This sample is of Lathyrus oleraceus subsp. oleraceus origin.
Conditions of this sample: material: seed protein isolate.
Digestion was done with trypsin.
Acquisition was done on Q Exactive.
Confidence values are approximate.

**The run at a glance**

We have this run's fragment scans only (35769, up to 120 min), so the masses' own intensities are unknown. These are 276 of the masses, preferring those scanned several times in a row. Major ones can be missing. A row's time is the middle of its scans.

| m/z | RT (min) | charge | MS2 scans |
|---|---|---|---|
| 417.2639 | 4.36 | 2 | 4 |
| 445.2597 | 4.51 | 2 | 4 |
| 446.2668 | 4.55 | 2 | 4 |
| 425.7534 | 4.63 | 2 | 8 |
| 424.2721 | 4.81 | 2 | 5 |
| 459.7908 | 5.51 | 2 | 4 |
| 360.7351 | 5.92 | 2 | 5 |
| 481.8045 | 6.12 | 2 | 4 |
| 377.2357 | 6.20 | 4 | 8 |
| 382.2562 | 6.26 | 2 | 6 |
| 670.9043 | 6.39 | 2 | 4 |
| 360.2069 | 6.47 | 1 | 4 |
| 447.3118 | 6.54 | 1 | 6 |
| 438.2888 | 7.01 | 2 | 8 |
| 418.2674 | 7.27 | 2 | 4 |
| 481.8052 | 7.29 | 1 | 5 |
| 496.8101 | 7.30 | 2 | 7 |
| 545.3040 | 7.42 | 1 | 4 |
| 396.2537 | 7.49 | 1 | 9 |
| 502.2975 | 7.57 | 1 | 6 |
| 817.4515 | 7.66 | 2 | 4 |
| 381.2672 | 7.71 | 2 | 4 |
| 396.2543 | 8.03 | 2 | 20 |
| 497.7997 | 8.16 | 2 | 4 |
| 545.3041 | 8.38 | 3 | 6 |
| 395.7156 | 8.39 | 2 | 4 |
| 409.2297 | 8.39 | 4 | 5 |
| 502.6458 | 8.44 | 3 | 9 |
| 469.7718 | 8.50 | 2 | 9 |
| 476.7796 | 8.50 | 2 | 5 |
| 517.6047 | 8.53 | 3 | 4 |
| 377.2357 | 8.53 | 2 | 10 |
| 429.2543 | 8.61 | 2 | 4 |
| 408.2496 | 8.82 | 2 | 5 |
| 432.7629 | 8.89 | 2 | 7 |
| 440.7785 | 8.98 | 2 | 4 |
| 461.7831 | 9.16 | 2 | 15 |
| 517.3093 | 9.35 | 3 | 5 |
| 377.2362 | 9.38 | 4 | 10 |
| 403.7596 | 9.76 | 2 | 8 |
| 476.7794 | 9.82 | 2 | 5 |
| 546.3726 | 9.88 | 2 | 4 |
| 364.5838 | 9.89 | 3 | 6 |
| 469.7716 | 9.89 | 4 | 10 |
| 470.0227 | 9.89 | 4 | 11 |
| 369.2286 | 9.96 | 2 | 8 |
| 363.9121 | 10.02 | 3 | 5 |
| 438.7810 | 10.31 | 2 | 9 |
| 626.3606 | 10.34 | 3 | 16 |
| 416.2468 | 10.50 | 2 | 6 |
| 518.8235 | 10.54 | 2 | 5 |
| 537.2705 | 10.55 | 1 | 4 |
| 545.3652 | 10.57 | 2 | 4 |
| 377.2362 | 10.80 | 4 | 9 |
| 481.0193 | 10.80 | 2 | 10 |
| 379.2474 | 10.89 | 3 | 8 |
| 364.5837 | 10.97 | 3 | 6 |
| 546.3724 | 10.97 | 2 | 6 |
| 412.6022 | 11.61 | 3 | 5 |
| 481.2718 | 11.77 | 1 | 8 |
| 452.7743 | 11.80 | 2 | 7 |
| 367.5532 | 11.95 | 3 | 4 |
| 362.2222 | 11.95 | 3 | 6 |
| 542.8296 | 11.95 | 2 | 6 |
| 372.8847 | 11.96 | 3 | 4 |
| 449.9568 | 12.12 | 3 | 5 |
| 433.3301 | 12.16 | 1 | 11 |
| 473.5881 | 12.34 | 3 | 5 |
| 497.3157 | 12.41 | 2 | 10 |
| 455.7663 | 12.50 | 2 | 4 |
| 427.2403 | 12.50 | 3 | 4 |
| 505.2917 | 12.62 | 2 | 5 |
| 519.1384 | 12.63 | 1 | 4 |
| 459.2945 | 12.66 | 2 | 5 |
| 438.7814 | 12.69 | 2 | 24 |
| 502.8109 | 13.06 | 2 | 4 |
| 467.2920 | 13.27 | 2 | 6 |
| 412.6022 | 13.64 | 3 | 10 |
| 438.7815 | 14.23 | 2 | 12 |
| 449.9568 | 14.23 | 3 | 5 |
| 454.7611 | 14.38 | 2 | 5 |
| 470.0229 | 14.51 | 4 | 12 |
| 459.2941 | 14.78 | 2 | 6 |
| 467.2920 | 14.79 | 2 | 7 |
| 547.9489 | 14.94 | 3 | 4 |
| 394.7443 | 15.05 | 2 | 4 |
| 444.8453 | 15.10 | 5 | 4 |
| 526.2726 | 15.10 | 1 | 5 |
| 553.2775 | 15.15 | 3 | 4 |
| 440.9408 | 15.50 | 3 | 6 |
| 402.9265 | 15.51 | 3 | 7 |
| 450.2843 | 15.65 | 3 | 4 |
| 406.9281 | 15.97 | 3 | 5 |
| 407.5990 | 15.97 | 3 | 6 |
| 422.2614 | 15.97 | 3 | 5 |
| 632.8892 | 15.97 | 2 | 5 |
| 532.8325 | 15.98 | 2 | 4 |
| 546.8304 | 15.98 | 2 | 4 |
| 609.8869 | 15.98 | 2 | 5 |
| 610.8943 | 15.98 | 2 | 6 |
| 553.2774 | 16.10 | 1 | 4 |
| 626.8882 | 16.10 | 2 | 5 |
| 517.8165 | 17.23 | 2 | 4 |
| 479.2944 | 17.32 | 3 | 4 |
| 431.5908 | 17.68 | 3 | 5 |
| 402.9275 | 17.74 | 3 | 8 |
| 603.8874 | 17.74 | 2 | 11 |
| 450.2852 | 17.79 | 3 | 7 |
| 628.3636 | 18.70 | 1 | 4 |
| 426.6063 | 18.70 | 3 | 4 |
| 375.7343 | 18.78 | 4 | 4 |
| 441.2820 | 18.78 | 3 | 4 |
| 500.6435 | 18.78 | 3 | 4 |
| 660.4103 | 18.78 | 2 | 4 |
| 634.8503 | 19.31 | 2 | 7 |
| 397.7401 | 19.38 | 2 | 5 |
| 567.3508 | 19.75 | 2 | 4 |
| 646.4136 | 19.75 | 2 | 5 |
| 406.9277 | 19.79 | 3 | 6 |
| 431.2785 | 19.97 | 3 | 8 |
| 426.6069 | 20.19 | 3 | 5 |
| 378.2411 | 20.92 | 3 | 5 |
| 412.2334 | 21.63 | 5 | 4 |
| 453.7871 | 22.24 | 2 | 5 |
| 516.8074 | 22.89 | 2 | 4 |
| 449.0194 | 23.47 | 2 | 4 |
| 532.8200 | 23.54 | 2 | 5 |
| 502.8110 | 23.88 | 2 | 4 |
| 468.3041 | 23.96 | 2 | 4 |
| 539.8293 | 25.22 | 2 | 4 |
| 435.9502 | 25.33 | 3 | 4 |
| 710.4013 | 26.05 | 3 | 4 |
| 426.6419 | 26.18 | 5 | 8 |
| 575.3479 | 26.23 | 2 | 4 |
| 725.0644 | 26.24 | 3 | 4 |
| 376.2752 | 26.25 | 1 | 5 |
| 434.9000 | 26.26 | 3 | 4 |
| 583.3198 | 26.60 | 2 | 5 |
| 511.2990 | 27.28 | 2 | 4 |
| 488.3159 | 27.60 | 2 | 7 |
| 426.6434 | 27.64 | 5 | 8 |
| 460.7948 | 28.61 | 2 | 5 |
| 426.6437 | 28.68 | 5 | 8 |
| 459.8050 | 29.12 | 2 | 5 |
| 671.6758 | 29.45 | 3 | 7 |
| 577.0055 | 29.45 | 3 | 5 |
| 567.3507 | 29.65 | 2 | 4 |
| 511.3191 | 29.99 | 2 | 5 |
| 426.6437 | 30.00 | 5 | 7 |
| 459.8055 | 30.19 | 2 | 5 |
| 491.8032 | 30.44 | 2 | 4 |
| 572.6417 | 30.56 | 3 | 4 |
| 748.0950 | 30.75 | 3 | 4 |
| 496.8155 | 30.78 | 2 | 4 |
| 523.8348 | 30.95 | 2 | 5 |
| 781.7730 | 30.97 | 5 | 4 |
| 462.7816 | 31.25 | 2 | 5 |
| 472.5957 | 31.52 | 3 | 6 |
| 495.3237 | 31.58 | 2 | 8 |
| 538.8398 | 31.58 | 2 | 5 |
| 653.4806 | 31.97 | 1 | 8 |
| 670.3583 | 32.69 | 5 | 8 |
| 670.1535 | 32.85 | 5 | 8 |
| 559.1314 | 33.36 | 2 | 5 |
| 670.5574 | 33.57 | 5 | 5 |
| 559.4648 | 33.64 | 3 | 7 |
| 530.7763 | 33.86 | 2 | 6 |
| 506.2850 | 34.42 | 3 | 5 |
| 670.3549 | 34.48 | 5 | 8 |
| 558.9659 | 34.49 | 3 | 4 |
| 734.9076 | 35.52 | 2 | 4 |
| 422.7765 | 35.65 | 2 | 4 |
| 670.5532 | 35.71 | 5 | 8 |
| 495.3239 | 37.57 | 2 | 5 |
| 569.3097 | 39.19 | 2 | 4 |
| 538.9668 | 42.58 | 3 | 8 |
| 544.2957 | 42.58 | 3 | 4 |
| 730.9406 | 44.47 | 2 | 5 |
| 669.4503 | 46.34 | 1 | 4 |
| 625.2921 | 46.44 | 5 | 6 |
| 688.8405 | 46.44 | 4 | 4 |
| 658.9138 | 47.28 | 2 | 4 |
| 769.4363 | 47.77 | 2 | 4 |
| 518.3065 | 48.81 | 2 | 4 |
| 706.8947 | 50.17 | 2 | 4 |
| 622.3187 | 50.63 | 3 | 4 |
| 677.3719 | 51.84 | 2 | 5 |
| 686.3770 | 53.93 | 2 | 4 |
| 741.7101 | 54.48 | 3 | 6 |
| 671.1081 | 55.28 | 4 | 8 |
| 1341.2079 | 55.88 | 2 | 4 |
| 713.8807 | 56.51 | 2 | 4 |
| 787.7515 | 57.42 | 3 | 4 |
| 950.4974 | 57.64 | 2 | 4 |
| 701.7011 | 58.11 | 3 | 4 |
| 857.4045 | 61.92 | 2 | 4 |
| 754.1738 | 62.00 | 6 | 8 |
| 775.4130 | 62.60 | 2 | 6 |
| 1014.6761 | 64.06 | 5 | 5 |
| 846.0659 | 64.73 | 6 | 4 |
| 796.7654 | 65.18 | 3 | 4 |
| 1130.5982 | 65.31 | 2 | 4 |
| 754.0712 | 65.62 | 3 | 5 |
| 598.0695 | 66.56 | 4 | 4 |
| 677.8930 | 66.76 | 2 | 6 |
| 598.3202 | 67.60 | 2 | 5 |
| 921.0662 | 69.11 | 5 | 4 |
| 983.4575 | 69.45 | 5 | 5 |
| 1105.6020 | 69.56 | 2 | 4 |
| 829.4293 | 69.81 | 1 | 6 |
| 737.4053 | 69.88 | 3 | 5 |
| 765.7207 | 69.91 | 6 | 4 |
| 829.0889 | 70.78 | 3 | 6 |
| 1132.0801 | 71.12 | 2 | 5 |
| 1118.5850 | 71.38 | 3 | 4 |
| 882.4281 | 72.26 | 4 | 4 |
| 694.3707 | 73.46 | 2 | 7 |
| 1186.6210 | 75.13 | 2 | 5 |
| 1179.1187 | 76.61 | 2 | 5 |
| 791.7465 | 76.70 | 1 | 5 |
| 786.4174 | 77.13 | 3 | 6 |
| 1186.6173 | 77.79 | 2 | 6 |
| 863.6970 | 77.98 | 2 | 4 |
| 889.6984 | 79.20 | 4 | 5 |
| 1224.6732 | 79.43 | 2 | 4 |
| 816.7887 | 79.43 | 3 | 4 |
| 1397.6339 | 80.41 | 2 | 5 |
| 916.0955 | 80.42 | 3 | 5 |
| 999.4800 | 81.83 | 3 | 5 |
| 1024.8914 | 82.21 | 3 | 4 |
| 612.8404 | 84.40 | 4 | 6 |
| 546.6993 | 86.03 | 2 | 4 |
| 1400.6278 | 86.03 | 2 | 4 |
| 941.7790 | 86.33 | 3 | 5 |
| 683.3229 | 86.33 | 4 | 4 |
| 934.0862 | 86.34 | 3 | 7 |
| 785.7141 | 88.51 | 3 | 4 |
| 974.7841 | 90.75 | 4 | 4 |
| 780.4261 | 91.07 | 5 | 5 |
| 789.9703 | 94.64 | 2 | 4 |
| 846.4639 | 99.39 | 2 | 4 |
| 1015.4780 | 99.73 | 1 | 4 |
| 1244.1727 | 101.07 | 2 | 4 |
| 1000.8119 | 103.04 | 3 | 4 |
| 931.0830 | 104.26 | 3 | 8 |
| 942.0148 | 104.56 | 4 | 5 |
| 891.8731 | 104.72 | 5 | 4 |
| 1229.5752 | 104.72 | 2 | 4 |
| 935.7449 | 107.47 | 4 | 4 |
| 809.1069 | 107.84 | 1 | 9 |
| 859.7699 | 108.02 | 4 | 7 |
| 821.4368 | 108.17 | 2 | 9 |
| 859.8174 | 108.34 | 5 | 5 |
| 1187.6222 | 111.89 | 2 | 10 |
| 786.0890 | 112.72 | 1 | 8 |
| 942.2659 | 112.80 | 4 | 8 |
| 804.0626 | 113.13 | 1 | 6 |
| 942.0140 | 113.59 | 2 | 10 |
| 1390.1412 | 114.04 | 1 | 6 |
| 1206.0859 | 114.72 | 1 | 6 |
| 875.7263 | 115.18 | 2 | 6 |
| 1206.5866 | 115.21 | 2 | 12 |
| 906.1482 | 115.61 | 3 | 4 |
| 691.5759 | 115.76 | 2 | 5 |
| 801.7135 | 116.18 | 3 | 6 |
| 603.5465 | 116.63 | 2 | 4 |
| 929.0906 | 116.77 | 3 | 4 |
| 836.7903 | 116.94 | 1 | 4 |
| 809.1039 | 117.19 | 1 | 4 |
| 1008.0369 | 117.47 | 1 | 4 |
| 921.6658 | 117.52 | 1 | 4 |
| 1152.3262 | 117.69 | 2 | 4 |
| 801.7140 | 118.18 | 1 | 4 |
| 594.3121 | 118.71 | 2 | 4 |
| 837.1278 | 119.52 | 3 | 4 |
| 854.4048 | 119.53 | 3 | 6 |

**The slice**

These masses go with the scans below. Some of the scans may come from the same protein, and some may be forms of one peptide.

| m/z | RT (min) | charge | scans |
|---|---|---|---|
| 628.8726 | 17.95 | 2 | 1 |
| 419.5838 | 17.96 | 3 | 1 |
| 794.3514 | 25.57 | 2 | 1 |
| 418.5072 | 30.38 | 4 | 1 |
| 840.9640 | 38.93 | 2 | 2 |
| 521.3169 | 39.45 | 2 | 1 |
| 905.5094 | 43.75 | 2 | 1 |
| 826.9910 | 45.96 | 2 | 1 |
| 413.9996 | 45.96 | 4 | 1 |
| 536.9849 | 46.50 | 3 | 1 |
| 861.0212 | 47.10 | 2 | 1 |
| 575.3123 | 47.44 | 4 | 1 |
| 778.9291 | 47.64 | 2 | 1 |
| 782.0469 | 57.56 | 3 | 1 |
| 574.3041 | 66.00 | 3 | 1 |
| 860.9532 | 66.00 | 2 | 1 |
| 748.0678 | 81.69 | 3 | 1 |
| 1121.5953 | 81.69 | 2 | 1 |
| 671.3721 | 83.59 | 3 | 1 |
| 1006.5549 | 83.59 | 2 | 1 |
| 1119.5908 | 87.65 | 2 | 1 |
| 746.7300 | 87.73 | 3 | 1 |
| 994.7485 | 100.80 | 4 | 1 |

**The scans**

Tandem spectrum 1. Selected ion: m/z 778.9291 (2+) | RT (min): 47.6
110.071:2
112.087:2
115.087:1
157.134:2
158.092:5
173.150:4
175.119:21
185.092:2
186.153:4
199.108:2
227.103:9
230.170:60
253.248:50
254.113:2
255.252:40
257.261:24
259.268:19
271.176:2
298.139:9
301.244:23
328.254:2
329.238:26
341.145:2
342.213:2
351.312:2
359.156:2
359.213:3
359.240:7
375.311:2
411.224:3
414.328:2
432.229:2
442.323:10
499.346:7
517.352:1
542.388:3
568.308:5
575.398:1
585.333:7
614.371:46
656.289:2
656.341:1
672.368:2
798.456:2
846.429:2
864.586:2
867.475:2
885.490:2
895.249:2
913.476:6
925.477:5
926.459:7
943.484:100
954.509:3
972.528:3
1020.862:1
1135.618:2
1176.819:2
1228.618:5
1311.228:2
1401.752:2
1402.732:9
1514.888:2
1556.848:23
Rank 1: [+229.1629]-VLGDPSSSPEALR 99%
Source protein: a variant or close relative of 26S proteasome regulatory subunit rpn6 (KIW84_050854, A0A9D4WII6)
Matched peaks: immonium R-NH3 = 112.087, y1-NH3 = 158.092, y1 = 175.119, internal-PS = 185.092, internal-PE-CO = 199.108, internal-PE = 227.103, cleaved tag = 230.170, y2-NH3 = 271.176, internal-PEA = 298.139, a1 = 301.244, b1 = 329.238, y3-NH3 = 342.213, internal-PSSS = 359.156, y3 = 359.240, internal-PEAL = 411.224, a2 = 414.328, b2 = 442.323, b3 = 499.346, y5-NH3 = 568.308, y5 = 585.333, b4 = 614.371, y6 = 672.368, b6 = 798.456, y8 = 846.429, b7-H2O = 867.475, b7 = 885.490, y9-H2O = 925.477, y9-NH3 = 926.459, y9 = 943.484, b8-H2O = 954.509, b8 = 972.528, y12 = 1228.618, p = 1556.848

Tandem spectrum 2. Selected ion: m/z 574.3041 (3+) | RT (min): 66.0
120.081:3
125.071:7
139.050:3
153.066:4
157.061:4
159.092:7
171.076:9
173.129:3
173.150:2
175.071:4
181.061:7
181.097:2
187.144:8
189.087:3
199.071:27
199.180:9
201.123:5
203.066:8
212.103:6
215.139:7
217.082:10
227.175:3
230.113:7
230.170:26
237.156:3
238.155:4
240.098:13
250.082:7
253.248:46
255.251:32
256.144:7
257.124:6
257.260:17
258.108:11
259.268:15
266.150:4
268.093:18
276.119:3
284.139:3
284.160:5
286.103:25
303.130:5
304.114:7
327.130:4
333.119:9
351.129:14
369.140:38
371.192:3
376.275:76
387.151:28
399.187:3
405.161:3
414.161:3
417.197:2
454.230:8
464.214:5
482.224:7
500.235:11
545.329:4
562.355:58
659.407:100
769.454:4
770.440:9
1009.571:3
Rank 1: [+42.0106]-SSSTLISDTQPWK[+229.1629] 99%
Source protein: Glucose-6-phosphate isomerase (KIW84_011990, A0A9D5BGD5)
Matched peaks: internal-SS-H2O = 157.061, immonium W = 159.092, internal-IS-CO = 173.129, internal-SS = 175.071, internal-TL-CO = 187.144, a2 = 189.087, b2-H2O = 199.071, internal-LI-CO = 199.180, internal-IS = 201.123, internal-SD = 203.066, internal-TQ-H2O = 212.103, internal-TL = 215.139, b2 = 217.082, internal-LI = 227.175, internal-TQ = 230.113, cleaved tag = 230.170, internal-PW-CO = 256.144, a3 = 276.119, internal-PW = 284.139, b3-H2O = 286.103, b3 = 304.114, y1 = 376.275, b4-H2O = 387.151, b4 = 405.161, internal-ISDT = 417.197, b5-H2O = 500.235, y2-NH3 = 545.329, y2 = 562.355, y3 = 659.407, y4-H2O = 769.454, y4-NH3 = 770.440

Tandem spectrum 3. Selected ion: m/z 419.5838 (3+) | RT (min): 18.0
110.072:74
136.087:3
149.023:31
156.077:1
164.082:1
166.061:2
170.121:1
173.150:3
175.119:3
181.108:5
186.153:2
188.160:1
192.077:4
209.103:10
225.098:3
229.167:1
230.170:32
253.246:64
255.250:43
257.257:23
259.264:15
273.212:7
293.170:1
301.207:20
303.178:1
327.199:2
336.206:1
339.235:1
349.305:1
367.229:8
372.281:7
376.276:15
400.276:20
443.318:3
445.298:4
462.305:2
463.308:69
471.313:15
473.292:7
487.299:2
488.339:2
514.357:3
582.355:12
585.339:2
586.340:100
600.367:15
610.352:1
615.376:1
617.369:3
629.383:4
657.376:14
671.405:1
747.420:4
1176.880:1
Rank 1: [+229.1629]-AVADAHSK[+229.1629] 99%
Source protein: 26S proteasome regulatory subunit rpn6 (KIW84_050854, A0A9D4WII6)
Matched peaks: immonium H = 110.072, internal-AH-CO = 181.108, internal-AH = 209.103, internal-HS = 225.098, cleaved tag = 230.170, a1 = 273.212, b1 = 301.207, y4-H2O²⁺ = 327.199, y4²⁺ = 336.206, a2 = 372.281, y1 = 376.276, b2 = 400.276, a3 = 443.318, y2-H2O = 445.298, y2 = 463.308, b3 = 471.313, y3-H2O = 582.355, b4 = 586.340, y3 = 600.367, a5 = 629.383, b5 = 657.376, y4 = 671.405

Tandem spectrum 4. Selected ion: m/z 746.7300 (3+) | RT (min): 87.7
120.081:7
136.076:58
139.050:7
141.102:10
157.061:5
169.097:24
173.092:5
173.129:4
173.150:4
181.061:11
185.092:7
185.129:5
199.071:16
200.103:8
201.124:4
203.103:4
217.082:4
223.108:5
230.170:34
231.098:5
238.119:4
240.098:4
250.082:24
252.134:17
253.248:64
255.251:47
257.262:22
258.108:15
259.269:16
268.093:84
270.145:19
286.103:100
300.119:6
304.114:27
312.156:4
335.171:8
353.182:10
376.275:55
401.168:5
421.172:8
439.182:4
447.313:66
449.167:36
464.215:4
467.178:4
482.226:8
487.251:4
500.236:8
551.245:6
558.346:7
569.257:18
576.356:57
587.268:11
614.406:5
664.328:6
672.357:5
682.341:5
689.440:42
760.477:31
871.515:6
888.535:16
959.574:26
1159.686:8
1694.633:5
Rank 1: [+42.0106]-SSSYLPATTESIAQALEAK[+229.1629] 99%
Source protein: 26S proteasome regulatory subunit rpn6 (KIW84_050854, A0A9D4WII6)
Matched peaks: immonium Y = 136.076, internal-PA-CO = 141.102, internal-PA = 169.097, internal-AT = 173.092, internal-SI-CO = 173.129, internal-TT-H2O = 185.092, internal-IA = 185.129, b2-H2O = 199.071, internal-AQ = 200.103, internal-SI = 201.124, internal-TT = 203.103, b2 = 217.082, cleaved tag = 230.170, internal-TE = 231.098, internal-PAT-H2O = 252.134, internal-PAT = 270.145, b3-H2O = 286.103, b3 = 304.114, y1 = 376.275, a4 = 439.182, y2 = 447.313, b4-H2O = 449.167, b4 = 467.178, internal-PATTE = 500.236, y3-H2O = 558.346, y3 = 576.356, internal-PATTES = 587.268, y4 = 689.440, y5 = 760.477, y6-NH3 = 871.515, y6 = 888.535, y7 = 959.574, y9 = 1159.686

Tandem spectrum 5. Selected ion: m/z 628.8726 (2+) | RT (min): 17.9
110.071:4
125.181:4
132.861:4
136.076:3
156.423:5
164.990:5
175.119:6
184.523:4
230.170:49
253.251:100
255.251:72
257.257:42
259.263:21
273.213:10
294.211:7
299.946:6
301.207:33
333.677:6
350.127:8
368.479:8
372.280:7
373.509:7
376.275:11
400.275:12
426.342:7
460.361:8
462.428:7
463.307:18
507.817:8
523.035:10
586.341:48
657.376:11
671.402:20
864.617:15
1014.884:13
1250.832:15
Same neutral mass as scan 3, in a different charge state and at about the same time. Recurring here: that scan's b1, b2, b4, b5, y1, y2 and y4.
Rank 1: [+229.1629]-AVADAHSK[+229.1629] 98%
Source protein: 26S proteasome regulatory subunit rpn6 (KIW84_050854, A0A9D4WII6)
Matched peaks: immonium H = 110.071, cleaved tag = 230.170, a1 = 273.213, b1 = 301.207, a2 = 372.280, y1 = 376.275, b2 = 400.275, y2 = 463.307, b4 = 586.341, b5 = 657.376, y4 = 671.402

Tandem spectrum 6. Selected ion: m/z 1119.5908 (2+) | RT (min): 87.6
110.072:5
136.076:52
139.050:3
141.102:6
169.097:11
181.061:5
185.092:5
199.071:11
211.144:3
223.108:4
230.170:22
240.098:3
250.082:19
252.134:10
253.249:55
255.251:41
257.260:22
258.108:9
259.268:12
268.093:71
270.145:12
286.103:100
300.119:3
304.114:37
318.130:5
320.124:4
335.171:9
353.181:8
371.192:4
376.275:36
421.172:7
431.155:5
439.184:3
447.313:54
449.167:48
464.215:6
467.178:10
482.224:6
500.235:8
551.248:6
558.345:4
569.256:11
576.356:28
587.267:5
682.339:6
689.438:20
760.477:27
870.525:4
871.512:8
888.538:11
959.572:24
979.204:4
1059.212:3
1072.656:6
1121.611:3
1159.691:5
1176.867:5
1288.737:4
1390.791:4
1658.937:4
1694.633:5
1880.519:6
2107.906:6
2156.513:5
The same neutral mass as scan 4, at another charge and at about the same time. Recurring here: that scan's y1, y2, y3, y4, y5, y6, y7 and y9.
Rank 1: [+42.0106]-SSSYLPATTESIAQALEAK[+229.1629] 99%
Source protein: 26S proteasome regulatory subunit rpn6 (KIW84_050854, A0A9D4WII6)
Matched peaks: immonium Y = 136.076, internal-PA-CO = 141.102, internal-PA = 169.097, b2-H2O = 199.071, internal-LP = 211.144, cleaved tag = 230.170, internal-PAT-H2O = 252.134, internal-PAT = 270.145, b3-H2O = 286.103, internal-TES-H2O = 300.119, b3 = 304.114, internal-TES = 318.130, internal-PATT = 371.192, y1 = 376.275, a4 = 439.184, y2 = 447.313, b4-H2O = 449.167, b4 = 467.178, internal-PATTE = 500.235, y3-H2O = 558.345, y3 = 576.356, internal-PATTES = 587.267, y4 = 689.438, y5 = 760.477, y6-H2O = 870.525, y6-NH3 = 871.512, y6 = 888.538, y7 = 959.572, y8 = 1072.656, y9 = 1159.691, y10 = 1288.737

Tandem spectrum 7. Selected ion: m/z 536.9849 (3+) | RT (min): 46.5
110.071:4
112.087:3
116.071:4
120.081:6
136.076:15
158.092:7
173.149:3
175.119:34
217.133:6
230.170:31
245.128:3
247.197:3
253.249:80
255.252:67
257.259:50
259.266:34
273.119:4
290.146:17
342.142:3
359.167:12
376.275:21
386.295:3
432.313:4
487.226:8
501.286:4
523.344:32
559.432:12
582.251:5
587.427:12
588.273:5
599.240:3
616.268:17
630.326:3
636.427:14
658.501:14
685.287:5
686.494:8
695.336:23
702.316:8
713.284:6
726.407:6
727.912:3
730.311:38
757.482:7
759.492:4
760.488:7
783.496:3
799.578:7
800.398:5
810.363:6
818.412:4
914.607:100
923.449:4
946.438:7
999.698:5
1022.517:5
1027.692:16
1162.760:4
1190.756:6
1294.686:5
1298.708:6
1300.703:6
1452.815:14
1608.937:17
Rank 1: [+229.1629]-K[+229.1629]VLDIYEDR 99%
Source protein: glutathione transferase (KIW84_055426, A0A9D5AFS8)
Matched peaks: immonium R-NH3 = 112.087, immonium Y = 136.076, y1-NH3 = 158.092, y1 = 175.119, cleaved tag = 230.170, y2-NH3 = 273.119, y2 = 290.146, a1 = 559.432, y4 = 582.251, b1 = 587.427, a2 = 658.501, b2 = 686.494, y5 = 695.336, b3 = 799.578, y6 = 810.363, b4 = 914.607, y7 = 923.449, a5 = 999.698, y8 = 1022.517, b5 = 1027.692, a6 = 1162.760, b6 = 1190.756, p = 1608.937

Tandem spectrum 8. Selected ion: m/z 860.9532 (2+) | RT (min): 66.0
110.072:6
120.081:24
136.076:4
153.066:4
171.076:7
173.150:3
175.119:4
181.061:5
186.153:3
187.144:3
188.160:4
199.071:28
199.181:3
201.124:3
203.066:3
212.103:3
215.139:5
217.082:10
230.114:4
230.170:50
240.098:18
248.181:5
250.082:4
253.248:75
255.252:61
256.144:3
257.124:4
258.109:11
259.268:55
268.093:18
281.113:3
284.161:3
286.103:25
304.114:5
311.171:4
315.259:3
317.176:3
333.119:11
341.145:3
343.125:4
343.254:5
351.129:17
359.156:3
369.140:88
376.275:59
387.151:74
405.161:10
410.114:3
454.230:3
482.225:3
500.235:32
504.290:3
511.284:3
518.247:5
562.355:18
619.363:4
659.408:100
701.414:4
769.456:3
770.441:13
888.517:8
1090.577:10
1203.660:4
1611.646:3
The same neutral mass as scan 2, in a different charge state and at about the same time. The peaks in common include that scan's b2, b3, b4, y1, y2 and y3.
Rank 1: [+42.0106]-SSSTLISDTQPWK[+229.1629] 99%
Source protein: Glucose-6-phosphate isomerase (KIW84_011990, A0A9D5BGD5)
Matched peaks: internal-TL-CO = 187.144, b2-H2O = 199.071, internal-IS = 201.124, internal-SD = 203.066, internal-TQ-H2O = 212.103, internal-TL = 215.139, b2 = 217.082, internal-TQ = 230.114, cleaved tag = 230.170, b3-H2O = 286.103, b3 = 304.114, y1 = 376.275, b4-H2O = 387.151, b4 = 405.161, b5-H2O = 500.235, b5 = 518.247, y2 = 562.355, y3 = 659.408, y4-H2O = 769.456, y4-NH3 = 770.441, y5 = 888.517, y7 = 1090.577, y8 = 1203.660

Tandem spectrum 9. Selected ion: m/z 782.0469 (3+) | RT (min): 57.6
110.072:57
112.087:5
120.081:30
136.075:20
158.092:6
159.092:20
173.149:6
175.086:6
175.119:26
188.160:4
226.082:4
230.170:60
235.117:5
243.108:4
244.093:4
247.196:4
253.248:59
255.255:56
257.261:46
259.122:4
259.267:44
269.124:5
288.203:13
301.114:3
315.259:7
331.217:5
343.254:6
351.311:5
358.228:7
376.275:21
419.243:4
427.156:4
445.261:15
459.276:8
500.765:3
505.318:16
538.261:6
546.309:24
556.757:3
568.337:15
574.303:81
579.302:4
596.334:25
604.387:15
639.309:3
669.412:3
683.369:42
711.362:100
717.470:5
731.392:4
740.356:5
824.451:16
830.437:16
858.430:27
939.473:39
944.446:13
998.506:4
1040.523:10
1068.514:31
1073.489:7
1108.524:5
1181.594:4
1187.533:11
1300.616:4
Rank 1: [+229.1629]-TNEHFWLNEGFTTYAER 99%
Source protein: Leucine aminopeptidase (KIW84_066456, A0A9D4WFU1)
Matched peaks: immonium H = 110.072, immonium R-NH3 = 112.087, immonium F = 120.081, immonium Y = 136.075, y1-NH3 = 158.092, immonium W = 159.092, y1 = 175.119, internal-NE-H2O = 226.082, cleaved tag = 230.170, internal-NE = 244.093, internal-NEG = 301.114, b1 = 331.217, b2 = 445.261, y4 = 538.261, a3 = 546.309, b3 = 574.303, b7²⁺ = 579.302, y5 = 639.309, a4 = 683.369, b4 = 711.362, y6 = 740.356, a5 = 830.437, b5 = 858.430, y8 = 944.446, y9 = 1073.489, y10 = 1187.533, y11 = 1300.616

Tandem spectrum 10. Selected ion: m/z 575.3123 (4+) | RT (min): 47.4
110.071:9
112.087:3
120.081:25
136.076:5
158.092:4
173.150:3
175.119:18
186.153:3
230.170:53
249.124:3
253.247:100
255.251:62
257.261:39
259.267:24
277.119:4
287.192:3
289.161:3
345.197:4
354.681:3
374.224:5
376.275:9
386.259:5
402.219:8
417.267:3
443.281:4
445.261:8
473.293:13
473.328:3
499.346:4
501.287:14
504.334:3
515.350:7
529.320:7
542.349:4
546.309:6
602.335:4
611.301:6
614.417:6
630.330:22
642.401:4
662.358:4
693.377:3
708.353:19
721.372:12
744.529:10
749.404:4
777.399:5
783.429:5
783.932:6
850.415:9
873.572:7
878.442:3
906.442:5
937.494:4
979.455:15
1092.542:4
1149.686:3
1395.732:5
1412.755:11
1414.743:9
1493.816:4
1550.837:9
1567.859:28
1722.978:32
Rank 1: [+229.1629]-DGVEFEVDK[+229.1629]IPGAGHGGR 99%
Source protein: Uncharacterized protein (KIW84_043309, A0A9D4XI02)
Matched peaks: immonium H = 110.071, immonium R-NH3 = 112.087, immonium F = 120.081, y1-NH3 = 158.092, y1 = 175.119, cleaved tag = 230.170, y3 = 289.161, b1 = 345.197, y8²⁺ = 354.681, a2 = 374.224, b2 = 402.219, a3 = 473.293, b3 = 501.287, a4 = 602.335, y7 = 611.301, b4 = 630.330, y8 = 708.353, a5 = 749.404, b5 = 777.399, a6 = 878.442, b6 = 906.442

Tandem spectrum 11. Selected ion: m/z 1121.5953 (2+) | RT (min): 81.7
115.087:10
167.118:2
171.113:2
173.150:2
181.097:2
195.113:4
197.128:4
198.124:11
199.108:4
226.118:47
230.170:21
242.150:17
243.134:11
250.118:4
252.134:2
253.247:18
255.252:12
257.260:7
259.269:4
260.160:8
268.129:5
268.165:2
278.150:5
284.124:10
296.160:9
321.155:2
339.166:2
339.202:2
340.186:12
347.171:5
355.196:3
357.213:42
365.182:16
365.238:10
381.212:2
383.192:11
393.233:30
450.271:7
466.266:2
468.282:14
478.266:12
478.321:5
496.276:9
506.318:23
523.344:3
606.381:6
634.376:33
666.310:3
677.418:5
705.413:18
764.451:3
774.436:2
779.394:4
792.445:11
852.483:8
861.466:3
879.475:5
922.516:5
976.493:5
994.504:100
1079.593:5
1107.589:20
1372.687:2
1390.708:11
Rank 1: [+229.1629]-YLQASSDIPADPPTSLPQI 99%
Source protein: Glucose-6-phosphate isomerase (KIW84_011990, A0A9D5BGD5)
Matched peaks: internal-PP-CO = 167.118, internal-PT-CO = 171.113, internal-PT-H2O = 181.097, internal-PP = 195.113, internal-PQ-CO = 198.124, internal-PT = 199.108, internal-PQ = 226.118, cleaved tag = 230.170, y2-H2O = 242.150, y2-NH3 = 243.134, y2 = 260.160, internal-PPT-H2O = 278.150, internal-PAD = 284.124, internal-PPT = 296.160, y3-H2O = 339.202, y3-NH3 = 340.186, y3 = 357.213, a1 = 365.238, internal-PPTS = 383.192, b1 = 393.233, a2 = 478.321, internal-PPTSL = 496.276, b2 = 506.318, a3 = 606.381, b3 = 634.376, a4 = 677.418, b4 = 705.413, a5 = 764.451, b5-H2O = 774.436, b5 = 792.445, y8 = 852.483, b6-H2O = 861.466, b6 = 879.475, b7-H2O = 976.493, b7 = 994.504, a8 = 1079.593, b8 = 1107.589, b11-H2O = 1372.687, b11 = 1390.708

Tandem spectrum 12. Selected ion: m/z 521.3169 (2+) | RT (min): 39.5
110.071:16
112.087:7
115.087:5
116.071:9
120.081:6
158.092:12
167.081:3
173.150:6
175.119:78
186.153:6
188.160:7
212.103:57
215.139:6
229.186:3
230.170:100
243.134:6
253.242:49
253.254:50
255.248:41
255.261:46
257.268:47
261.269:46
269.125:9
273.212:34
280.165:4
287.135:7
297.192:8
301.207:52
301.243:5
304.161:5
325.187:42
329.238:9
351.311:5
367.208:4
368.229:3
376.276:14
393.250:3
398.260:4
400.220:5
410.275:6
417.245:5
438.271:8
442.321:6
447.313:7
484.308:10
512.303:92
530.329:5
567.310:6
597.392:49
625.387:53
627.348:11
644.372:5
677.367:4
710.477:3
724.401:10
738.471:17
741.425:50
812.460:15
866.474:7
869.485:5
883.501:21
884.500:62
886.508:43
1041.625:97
Rank 1: [+229.1629]-APNILER 99%
Source protein: Uncharacterized protein (KIW84_045845, A0A9D4XJL4)
Matched peaks: immonium R-NH3 = 112.087, y1-NH3 = 158.092, y1 = 175.119, cleaved tag = 230.170, a1 = 273.212, y2-NH3 = 287.135, b1 = 301.207, y2 = 304.161, internal-PNI = 325.187, b2 = 398.260, y3-NH3 = 400.220, y3 = 417.245, internal-PNIL = 438.271, a3 = 484.308, b3 = 512.303, y4 = 530.329, internal-PNILE = 567.310, a4 = 597.392, b4 = 625.387, y5-NH3 = 627.348, y5 = 644.372, a5 = 710.477, y6-NH3 = 724.401, b5 = 738.471, y6 = 741.425, p = 1041.625

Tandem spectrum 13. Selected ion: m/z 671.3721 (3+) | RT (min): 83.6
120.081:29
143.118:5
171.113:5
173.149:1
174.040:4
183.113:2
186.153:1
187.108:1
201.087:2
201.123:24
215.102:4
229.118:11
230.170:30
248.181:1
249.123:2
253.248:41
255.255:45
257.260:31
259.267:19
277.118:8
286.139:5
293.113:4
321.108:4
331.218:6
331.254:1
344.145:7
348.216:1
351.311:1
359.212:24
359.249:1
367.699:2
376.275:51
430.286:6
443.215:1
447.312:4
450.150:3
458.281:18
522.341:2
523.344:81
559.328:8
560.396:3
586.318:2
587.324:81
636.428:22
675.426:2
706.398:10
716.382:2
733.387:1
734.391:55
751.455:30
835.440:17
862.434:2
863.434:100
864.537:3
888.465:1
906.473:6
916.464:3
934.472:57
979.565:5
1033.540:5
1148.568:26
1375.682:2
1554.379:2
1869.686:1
Rank 1: [+229.1629]-EVEFEAVDIDIFK[+229.1629] 99%
Source protein: glutathione transferase (KIW84_055426, A0A9D5AFS8)
Matched peaks: immonium F = 120.081, internal-AV-CO = 143.118, internal-AV = 171.113, internal-VD-CO = 187.108, internal-EA = 201.087, internal-VE-CO = 201.123, internal-VD = 215.102, internal-VE = 229.118, cleaved tag = 230.170, internal-EF-CO = 249.123, internal-EF = 277.118, internal-AVD = 286.139, a1 = 331.218, internal-DID = 344.145, b1 = 359.212, y1-NH3 = 359.249, y1 = 376.275, a2 = 430.286, internal-VDID = 443.215, b2 = 458.281, y2 = 523.344, a3 = 559.328, b3 = 587.324, y3 = 636.428, a4 = 706.398, b4-H2O = 716.382, b4 = 734.391, y4 = 751.455, a5 = 835.440, b5 = 863.434, y5 = 864.537, a6 = 906.473, b6-H2O = 916.464, b6 = 934.472, y6 = 979.565, b7 = 1033.540, b8 = 1148.568

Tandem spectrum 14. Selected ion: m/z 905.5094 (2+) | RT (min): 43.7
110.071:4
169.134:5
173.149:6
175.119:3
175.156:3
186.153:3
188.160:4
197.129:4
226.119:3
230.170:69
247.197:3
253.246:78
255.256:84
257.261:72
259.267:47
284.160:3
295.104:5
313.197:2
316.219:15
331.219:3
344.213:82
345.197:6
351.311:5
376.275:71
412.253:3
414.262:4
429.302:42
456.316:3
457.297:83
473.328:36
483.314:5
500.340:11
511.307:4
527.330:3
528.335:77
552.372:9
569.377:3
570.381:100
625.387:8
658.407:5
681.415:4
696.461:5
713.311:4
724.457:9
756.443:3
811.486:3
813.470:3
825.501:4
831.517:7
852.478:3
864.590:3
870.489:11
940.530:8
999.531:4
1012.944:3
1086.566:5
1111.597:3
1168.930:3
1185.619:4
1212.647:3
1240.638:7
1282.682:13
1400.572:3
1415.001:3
Rank 1: [+229.1629]-NLAPVSEGGGEPPK[+229.1629] 99%
Source protein: Superoxide dismutase (KIW84_052142, A0A9D5AH16)
Matched peaks: internal-PV-CO = 169.134, internal-PV = 197.129, cleaved tag = 230.170, internal-PVS = 284.160, a1 = 316.219, b1 = 344.213, y1 = 376.275, a2 = 429.302, b2 = 457.297, y2 = 473.328, a3 = 500.340, b3-NH3 = 511.307, b3 = 528.335, y3-H2O = 552.372, y3 = 570.381, b4 = 625.387, y4-H2O = 681.415, a5 = 696.461, b5 = 724.457, y5 = 756.443, b6 = 811.486, y6 = 813.470, y7-H2O = 852.478, y7 = 870.489, b7 = 940.530, y8 = 999.531, y9 = 1086.566, b10 = 1111.597, a11 = 1212.647, b11 = 1240.638, y11 = 1282.682

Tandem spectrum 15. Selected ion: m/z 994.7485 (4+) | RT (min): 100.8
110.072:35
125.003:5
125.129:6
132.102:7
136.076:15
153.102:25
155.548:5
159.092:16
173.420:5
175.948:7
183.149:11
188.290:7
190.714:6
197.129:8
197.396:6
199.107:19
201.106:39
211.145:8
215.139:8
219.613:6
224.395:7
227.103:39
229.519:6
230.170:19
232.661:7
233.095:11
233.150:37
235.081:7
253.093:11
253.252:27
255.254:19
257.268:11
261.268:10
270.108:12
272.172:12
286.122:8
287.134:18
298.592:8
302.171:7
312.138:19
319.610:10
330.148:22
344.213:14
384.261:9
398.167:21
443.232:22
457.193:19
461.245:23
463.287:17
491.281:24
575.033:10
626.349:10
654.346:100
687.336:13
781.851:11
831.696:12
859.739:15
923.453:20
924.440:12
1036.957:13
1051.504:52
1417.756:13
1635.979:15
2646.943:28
Rank 1: [+229.1629]-NFYPGDQLPIWHDELEAHDSLLDIIGAPEPMTI 90%
Source protein: Proteasome subunit beta (KIW84_050865, A0A9D4WIJ8)
Matched peaks: immonium H = 110.072, y1 = 132.102, immonium Y = 136.076, immonium W = 159.092, y2-H2O = 215.139, cleaved tag = 230.170, y2 = 233.150, internal-PGD = 270.108, internal-PMT-H2O = 312.138, internal-PMT = 330.148, b1 = 344.213, internal-PGDQ = 398.167, y4-H2O = 443.232, y4 = 461.245, a2 = 463.287, b2 = 491.281, a3 = 626.349, b3 = 654.346, y6 = 687.336, b6 = 923.453, b7 = 1051.504

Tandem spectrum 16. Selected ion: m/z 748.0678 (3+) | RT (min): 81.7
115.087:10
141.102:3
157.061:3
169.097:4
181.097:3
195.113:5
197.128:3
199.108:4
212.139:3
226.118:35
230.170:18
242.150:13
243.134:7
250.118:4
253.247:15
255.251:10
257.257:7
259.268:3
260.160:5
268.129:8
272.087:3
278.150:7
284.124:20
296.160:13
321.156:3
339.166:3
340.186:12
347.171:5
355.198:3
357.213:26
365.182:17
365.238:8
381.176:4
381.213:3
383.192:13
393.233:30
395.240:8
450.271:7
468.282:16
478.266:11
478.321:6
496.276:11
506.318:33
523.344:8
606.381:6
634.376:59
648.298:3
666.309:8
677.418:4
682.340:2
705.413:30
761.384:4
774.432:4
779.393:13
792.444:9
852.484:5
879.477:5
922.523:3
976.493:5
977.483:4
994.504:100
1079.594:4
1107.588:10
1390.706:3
The same neutral mass as scan 11, at another charge and at about the same time. The peaks in common include scan 11's b5, b6, b7, b8, b11, y2, y3 and y8.
Rank 1: [+229.1629]-YLQASSDIPADPPTSLPQI 99%
Source protein: Glucose-6-phosphate isomerase (KIW84_011990, A0A9D5BGD5)
Matched peaks: internal-PA-CO = 141.102, internal-PA = 169.097, internal-PT-H2O = 181.097, internal-PP = 195.113, internal-PT = 199.108, internal-PQ = 226.118, cleaved tag = 230.170, y2-H2O = 242.150, y2-NH3 = 243.134, y2 = 260.160, internal-PPT-H2O = 278.150, internal-PAD = 284.124, internal-PPT = 296.160, y3-NH3 = 340.186, y3 = 357.213, a1 = 365.238, internal-PADP = 381.176, internal-PPTS = 383.192, b1 = 393.233, a2 = 478.321, internal-PPTSL = 496.276, b2 = 506.318, a3 = 606.381, b3 = 634.376, a4 = 677.418, b4 = 705.413, b5-H2O = 774.432, b5 = 792.444, y8 = 852.484, b6 = 879.477, b7-H2O = 976.493, b7-NH3 = 977.483, b7 = 994.504, a8 = 1079.594, b8 = 1107.588, b11 = 1390.706

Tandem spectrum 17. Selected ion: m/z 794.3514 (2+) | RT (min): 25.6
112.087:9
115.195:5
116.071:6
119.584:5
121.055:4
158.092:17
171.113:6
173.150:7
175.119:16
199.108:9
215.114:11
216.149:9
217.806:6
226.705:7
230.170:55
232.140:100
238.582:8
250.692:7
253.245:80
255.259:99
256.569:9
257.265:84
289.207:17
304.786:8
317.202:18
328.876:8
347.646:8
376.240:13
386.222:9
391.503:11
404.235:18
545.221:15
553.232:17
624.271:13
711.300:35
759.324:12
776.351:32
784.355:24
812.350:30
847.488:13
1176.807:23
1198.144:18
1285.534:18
Rank 1: [+229.1629]-SSC[+45.9877]ASTPTSGSDGR 90%
Source protein: Uncharacterized protein (KIW84_044937, A0A9D4XHP6)
Matched peaks: immonium R-NH3 = 112.087, y1-NH3 = 158.092, y1 = 175.119, y2-NH3 = 215.114, cleaved tag = 230.170, y2 = 232.140, a1 = 289.207, b1 = 317.202, a2 = 376.240, b2-H2O = 386.222, b2 = 404.235, internal-PTSGSD = 545.221, b3 = 553.232, b4 = 624.271, b5 = 711.300, y8-NH3 = 759.324, y8 = 776.351, a6 = 784.355, b6 = 812.350

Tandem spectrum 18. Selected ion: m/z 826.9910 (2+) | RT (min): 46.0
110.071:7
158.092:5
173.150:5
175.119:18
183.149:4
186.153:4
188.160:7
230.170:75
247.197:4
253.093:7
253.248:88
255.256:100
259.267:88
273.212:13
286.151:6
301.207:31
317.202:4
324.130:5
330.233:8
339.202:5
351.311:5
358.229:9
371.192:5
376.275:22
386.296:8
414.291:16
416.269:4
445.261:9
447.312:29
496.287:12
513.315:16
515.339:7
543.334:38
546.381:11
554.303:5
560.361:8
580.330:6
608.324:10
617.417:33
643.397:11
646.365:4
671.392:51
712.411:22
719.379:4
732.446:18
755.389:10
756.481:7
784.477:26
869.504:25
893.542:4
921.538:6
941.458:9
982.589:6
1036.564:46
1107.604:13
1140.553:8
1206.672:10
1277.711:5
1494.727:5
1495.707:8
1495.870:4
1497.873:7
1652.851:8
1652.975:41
Rank 1: [+229.1629]-ALEQLHDAVAK[+229.1629] 99%
Source protein: Superoxide dismutase (KIW84_052142, A0A9D5AH16)
Matched peaks: immonium H = 110.071, cleaved tag = 230.170, a1 = 273.212, b1 = 301.207, internal-HDA = 324.130, internal-LEQ = 371.192, y1 = 376.275, a2 = 386.296, b2 = 414.291, y2 = 447.312, a3 = 515.339, b3 = 543.334, y3 = 546.381, b8²⁺ = 554.303, y4 = 617.417, a4 = 643.397, b4 = 671.392, y5 = 732.446, a5 = 756.481, b5 = 784.477, y6 = 869.504, a6 = 893.542, b6 = 921.538, y7 = 982.589, b7 = 1036.564, b8 = 1107.604, b9 = 1206.672, b10 = 1277.711, p = 1652.975

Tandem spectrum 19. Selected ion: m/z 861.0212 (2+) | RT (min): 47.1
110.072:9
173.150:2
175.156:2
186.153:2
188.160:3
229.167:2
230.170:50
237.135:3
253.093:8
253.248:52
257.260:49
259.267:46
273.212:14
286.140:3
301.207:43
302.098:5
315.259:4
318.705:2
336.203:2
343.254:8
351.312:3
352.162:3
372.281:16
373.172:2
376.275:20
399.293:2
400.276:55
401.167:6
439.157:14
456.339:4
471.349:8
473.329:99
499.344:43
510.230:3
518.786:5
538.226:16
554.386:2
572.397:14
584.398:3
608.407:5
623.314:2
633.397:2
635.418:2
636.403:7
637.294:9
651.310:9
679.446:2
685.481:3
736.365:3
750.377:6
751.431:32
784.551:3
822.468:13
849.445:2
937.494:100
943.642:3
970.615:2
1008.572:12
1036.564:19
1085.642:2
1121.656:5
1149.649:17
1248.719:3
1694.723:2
Rank 1: [+229.1629]-AVVHDADVIVPK[+229.1629] 75%
Matched peaks: immonium H = 110.072, cleaved tag = 230.170, internal-VH = 237.135, internal-HD = 253.093, a1 = 273.212, internal-ADV = 286.140, b1 = 301.207, internal-DAD = 302.098, internal-VVH = 336.203, internal-VHD = 352.162, a2 = 372.281, y1 = 376.275, b2 = 400.276, internal-DADV = 401.167, internal-HDAD = 439.157, a3 = 471.349, y2 = 473.329, b3 = 499.344, b8²⁺ = 518.786, y3-H2O = 554.386, y3 = 572.397, a4 = 608.407, b4 = 636.403, y4 = 685.481, b5 = 751.431, y5 = 784.551, b6 = 822.468, b7 = 937.494, y7 = 970.615, a8 = 1008.572, b8 = 1036.564, y8 = 1085.642, a9 = 1121.656, b9 = 1149.649, b10 = 1248.719

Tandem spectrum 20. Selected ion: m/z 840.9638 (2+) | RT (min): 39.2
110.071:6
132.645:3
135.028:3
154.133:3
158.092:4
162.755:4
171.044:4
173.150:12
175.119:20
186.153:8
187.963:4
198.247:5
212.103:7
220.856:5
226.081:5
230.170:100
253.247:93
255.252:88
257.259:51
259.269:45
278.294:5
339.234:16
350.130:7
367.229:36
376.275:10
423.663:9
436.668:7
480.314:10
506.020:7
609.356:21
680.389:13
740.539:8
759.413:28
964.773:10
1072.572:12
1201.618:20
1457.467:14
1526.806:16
Rank 1: [+229.1629]-HLEALEGAQTNLR 90%
Source protein: NAD-dependent epimerase/dehydratase domain-containing protein (KIW84_063590, A0A9D4W9Y0)
Matched peaks: immonium H = 110.071, y1-NH3 = 158.092, y1 = 175.119, cleaved tag = 230.170, a1 = 339.234, b1 = 367.229, b2 = 480.314, b3 = 609.356, b4 = 680.389, y7 = 759.413, y10 = 1072.572, y11 = 1201.618

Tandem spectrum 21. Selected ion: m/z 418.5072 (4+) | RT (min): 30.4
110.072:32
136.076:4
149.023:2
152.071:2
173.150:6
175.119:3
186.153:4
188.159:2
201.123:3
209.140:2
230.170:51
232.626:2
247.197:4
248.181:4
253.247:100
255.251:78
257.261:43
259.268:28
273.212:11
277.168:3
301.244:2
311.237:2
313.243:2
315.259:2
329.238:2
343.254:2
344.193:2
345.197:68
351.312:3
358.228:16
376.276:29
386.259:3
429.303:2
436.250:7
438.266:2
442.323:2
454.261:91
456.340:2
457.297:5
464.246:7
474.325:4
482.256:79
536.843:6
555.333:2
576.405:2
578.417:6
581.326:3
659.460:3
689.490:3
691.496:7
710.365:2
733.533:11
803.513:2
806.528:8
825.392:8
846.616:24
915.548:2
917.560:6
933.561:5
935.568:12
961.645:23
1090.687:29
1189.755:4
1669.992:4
Rank 1: [+229.1629]-DHVEDIK[+229.1629]K[+229.1629] 99%
Source protein: Glucose-6-phosphate isomerase (KIW84_011990, A0A9D5BGD5)
Matched peaks: immonium H = 110.072, cleaved tag = 230.170, b2-H2O²⁺ = 232.626, b1 = 345.197, y1 = 376.276, a2 = 454.261, b2-H2O = 464.246, b2 = 482.256, y5-H2O²⁺ = 536.843, b3 = 581.326, b4 = 710.365, y2 = 733.533, b5 = 825.392, y3 = 846.616, y4 = 961.645, y5 = 1090.687, y6 = 1189.755

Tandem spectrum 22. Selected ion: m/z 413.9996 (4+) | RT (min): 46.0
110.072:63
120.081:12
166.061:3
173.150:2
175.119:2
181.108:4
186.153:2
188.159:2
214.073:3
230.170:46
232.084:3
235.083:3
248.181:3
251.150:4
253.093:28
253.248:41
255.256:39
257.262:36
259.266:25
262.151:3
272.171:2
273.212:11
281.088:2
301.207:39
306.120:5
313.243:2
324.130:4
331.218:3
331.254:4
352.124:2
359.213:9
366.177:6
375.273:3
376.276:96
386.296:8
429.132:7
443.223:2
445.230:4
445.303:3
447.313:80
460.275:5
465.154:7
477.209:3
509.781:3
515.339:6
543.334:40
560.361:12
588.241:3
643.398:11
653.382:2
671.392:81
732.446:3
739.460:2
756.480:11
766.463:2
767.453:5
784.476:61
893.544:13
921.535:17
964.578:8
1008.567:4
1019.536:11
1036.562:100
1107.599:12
Same neutral mass as scan 18, in a different charge state and at about the same time. The peaks in common include scan 18's b4, b5, b6, b7, b8, y1, y2 and y5.
Rank 1: [+229.1629]-ALEQLHDAVAK[+229.1629] 99%
Source protein: Superoxide dismutase (KIW84_052142, A0A9D5AH16)
Matched peaks: immonium H = 110.072, cleaved tag = 230.170, internal-LH = 251.150, internal-HD = 253.093, a1 = 273.212, b1 = 301.207, internal-HDA = 324.130, internal-LHD = 366.177, y1 = 376.276, a2 = 386.296, y2 = 447.313, b7-H2O²⁺ = 509.781, a3 = 515.339, b3 = 543.334, a4 = 643.398, b4-H2O = 653.382, b4 = 671.392, y5 = 732.446, a5 = 756.480, b5-H2O = 766.463, b5-NH3 = 767.453, b5 = 784.476, a6 = 893.544, b6 = 921.535, y7-H2O = 964.578, a7 = 1008.567, b7-NH3 = 1019.536, b7 = 1036.562, b8 = 1107.599

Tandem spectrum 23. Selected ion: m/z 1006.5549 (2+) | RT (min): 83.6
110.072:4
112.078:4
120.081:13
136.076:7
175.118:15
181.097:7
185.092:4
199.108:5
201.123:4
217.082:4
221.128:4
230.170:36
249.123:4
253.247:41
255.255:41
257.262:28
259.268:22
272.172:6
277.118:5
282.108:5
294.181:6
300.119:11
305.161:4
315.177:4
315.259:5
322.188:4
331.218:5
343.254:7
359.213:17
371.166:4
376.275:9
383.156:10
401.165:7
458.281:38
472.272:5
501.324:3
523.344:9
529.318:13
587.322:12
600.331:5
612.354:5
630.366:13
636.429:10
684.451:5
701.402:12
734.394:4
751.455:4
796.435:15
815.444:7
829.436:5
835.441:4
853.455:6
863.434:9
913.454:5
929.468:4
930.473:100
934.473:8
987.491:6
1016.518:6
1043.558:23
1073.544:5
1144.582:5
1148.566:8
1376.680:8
Same neutral mass as scan 13, in a different charge state and at about the same time. Shared peaks include that scan's b4, b5, b6, b8, y1, y2, y3 and y4.
Rank 1: [+229.1629]-EVEFEAVDIDIFK[+229.1629] 99%
Source protein: glutathione transferase (KIW84_055426, A0A9D5AFS8)
Matched peaks: immonium F = 120.081, cleaved tag = 230.170, a1 = 331.218, b1 = 359.213, y1 = 376.275, b2 = 458.281, y2 = 523.344, b3 = 587.322, y3 = 636.429, b4 = 734.394, y4 = 751.455, a5 = 835.441, b5 = 863.434, b6 = 934.473, b8 = 1148.566, b10 = 1376.680

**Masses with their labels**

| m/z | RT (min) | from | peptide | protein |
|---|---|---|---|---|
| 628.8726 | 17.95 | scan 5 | [+229.1629]-AVADAHSK[+229.1629] | 26S proteasome regulatory subunit rpn6 (A0A9D4WII6) |
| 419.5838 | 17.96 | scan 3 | [+229.1629]-AVADAHSK[+229.1629] | 26S proteasome regulatory subunit rpn6 (A0A9D4WII6) |
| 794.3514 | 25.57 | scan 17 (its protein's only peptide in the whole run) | [+229.1629]-SSC[+45.9877]ASTPTSGSDGR | Uncharacterized protein (A0A9D4XHP6) (rests on one peptide) |
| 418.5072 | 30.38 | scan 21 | [+229.1629]-DHVEDIK[+229.1629]K[+229.1629] | Glucose-6-phosphate isomerase (A0A9D5BGD5) |
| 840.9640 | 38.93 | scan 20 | [+229.1629]-HLEALEGAQTNLR | NAD-dependent epimerase/dehydratase domain-containing protein (A0A9D4W9Y0) |
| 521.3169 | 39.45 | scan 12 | [+229.1629]-APNILER | Uncharacterized protein (A0A9D4XJL4) |
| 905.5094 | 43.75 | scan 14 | [+229.1629]-NLAPVSEGGGEPPK[+229.1629] | Superoxide dismutase (A0A9D5AH16) |
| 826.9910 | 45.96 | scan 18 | [+229.1629]-ALEQLHDAVAK[+229.1629] | Superoxide dismutase (A0A9D5AH16) |
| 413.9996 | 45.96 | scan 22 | [+229.1629]-ALEQLHDAVAK[+229.1629] | Superoxide dismutase (A0A9D5AH16) |
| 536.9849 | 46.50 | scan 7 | [+229.1629]-K[+229.1629]VLDIYEDR | glutathione transferase (A0A9D5AFS8) |
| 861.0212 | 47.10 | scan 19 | [+229.1629]-AVVHDADVIVPK[+229.1629] (uncertain) | - |
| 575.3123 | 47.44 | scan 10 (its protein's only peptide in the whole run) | [+229.1629]-DGVEFEVDK[+229.1629]IPGAGHGGR | Uncharacterized protein (A0A9D4XI02) (rests on one peptide) |
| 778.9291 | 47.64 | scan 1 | [+229.1629]-VLGDPSSSPEALR | a variant or close relative of 26S proteasome regulatory subunit rpn6 (A0A9D4WII6) |
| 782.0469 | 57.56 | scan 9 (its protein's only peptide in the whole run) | [+229.1629]-TNEHFWLNEGFTTYAER | Leucine aminopeptidase (A0A9D4WFU1) (rests on one peptide) |
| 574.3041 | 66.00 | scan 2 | [+42.0106]-SSSTLISDTQPWK[+229.1629] | Glucose-6-phosphate isomerase (A0A9D5BGD5) |
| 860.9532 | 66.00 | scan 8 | [+42.0106]-SSSTLISDTQPWK[+229.1629] | Glucose-6-phosphate isomerase (A0A9D5BGD5) |
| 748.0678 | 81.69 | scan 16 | [+229.1629]-YLQASSDIPADPPTSLPQI | Glucose-6-phosphate isomerase (A0A9D5BGD5) |
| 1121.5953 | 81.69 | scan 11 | [+229.1629]-YLQASSDIPADPPTSLPQI | Glucose-6-phosphate isomerase (A0A9D5BGD5) |
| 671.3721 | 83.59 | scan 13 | [+229.1629]-EVEFEAVDIDIFK[+229.1629] | glutathione transferase (A0A9D5AFS8) |
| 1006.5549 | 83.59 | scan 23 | [+229.1629]-EVEFEAVDIDIFK[+229.1629] | glutathione transferase (A0A9D5AFS8) |
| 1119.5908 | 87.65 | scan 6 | [+42.0106]-SSSYLPATTESIAQALEAK[+229.1629] | 26S proteasome regulatory subunit rpn6 (A0A9D4WII6) |
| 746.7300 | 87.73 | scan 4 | [+42.0106]-SSSYLPATTESIAQALEAK[+229.1629] | 26S proteasome regulatory subunit rpn6 (A0A9D4WII6) |
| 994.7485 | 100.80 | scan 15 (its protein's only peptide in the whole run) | [+229.1629]-NFYPGDQLPIWHDELEAHDSLLDIIGAPEPMTI | Proteasome subunit beta (A0A9D4WIJ8) (rests on one peptide) |

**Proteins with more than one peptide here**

- Scans 1, 3, 4, 5 and 6: 3 peptides of 26S proteasome regulatory subunit rpn6 (KIW84_050854, A0A9D4WII6) or of its close relatives.
- Scans 2, 8, 11, 16 and 21: 3 peptides of Glucose-6-phosphate isomerase (KIW84_011990, A0A9D5BGD5). These scans cover residues 2-14, 18-25 and 560-578 of its 578 residues.
- Scans 7, 13 and 23: 2 peptides of glutathione transferase (KIW84_055426, A0A9D5AFS8). These scans cover residues 24-36 and 131-139 of its 205 residues.
- Scans 14, 18 and 22: 2 peptides of Superoxide dismutase (KIW84_052142, A0A9D5AH16). These scans cover residues 82-92 and 121-134 of its 243 residues.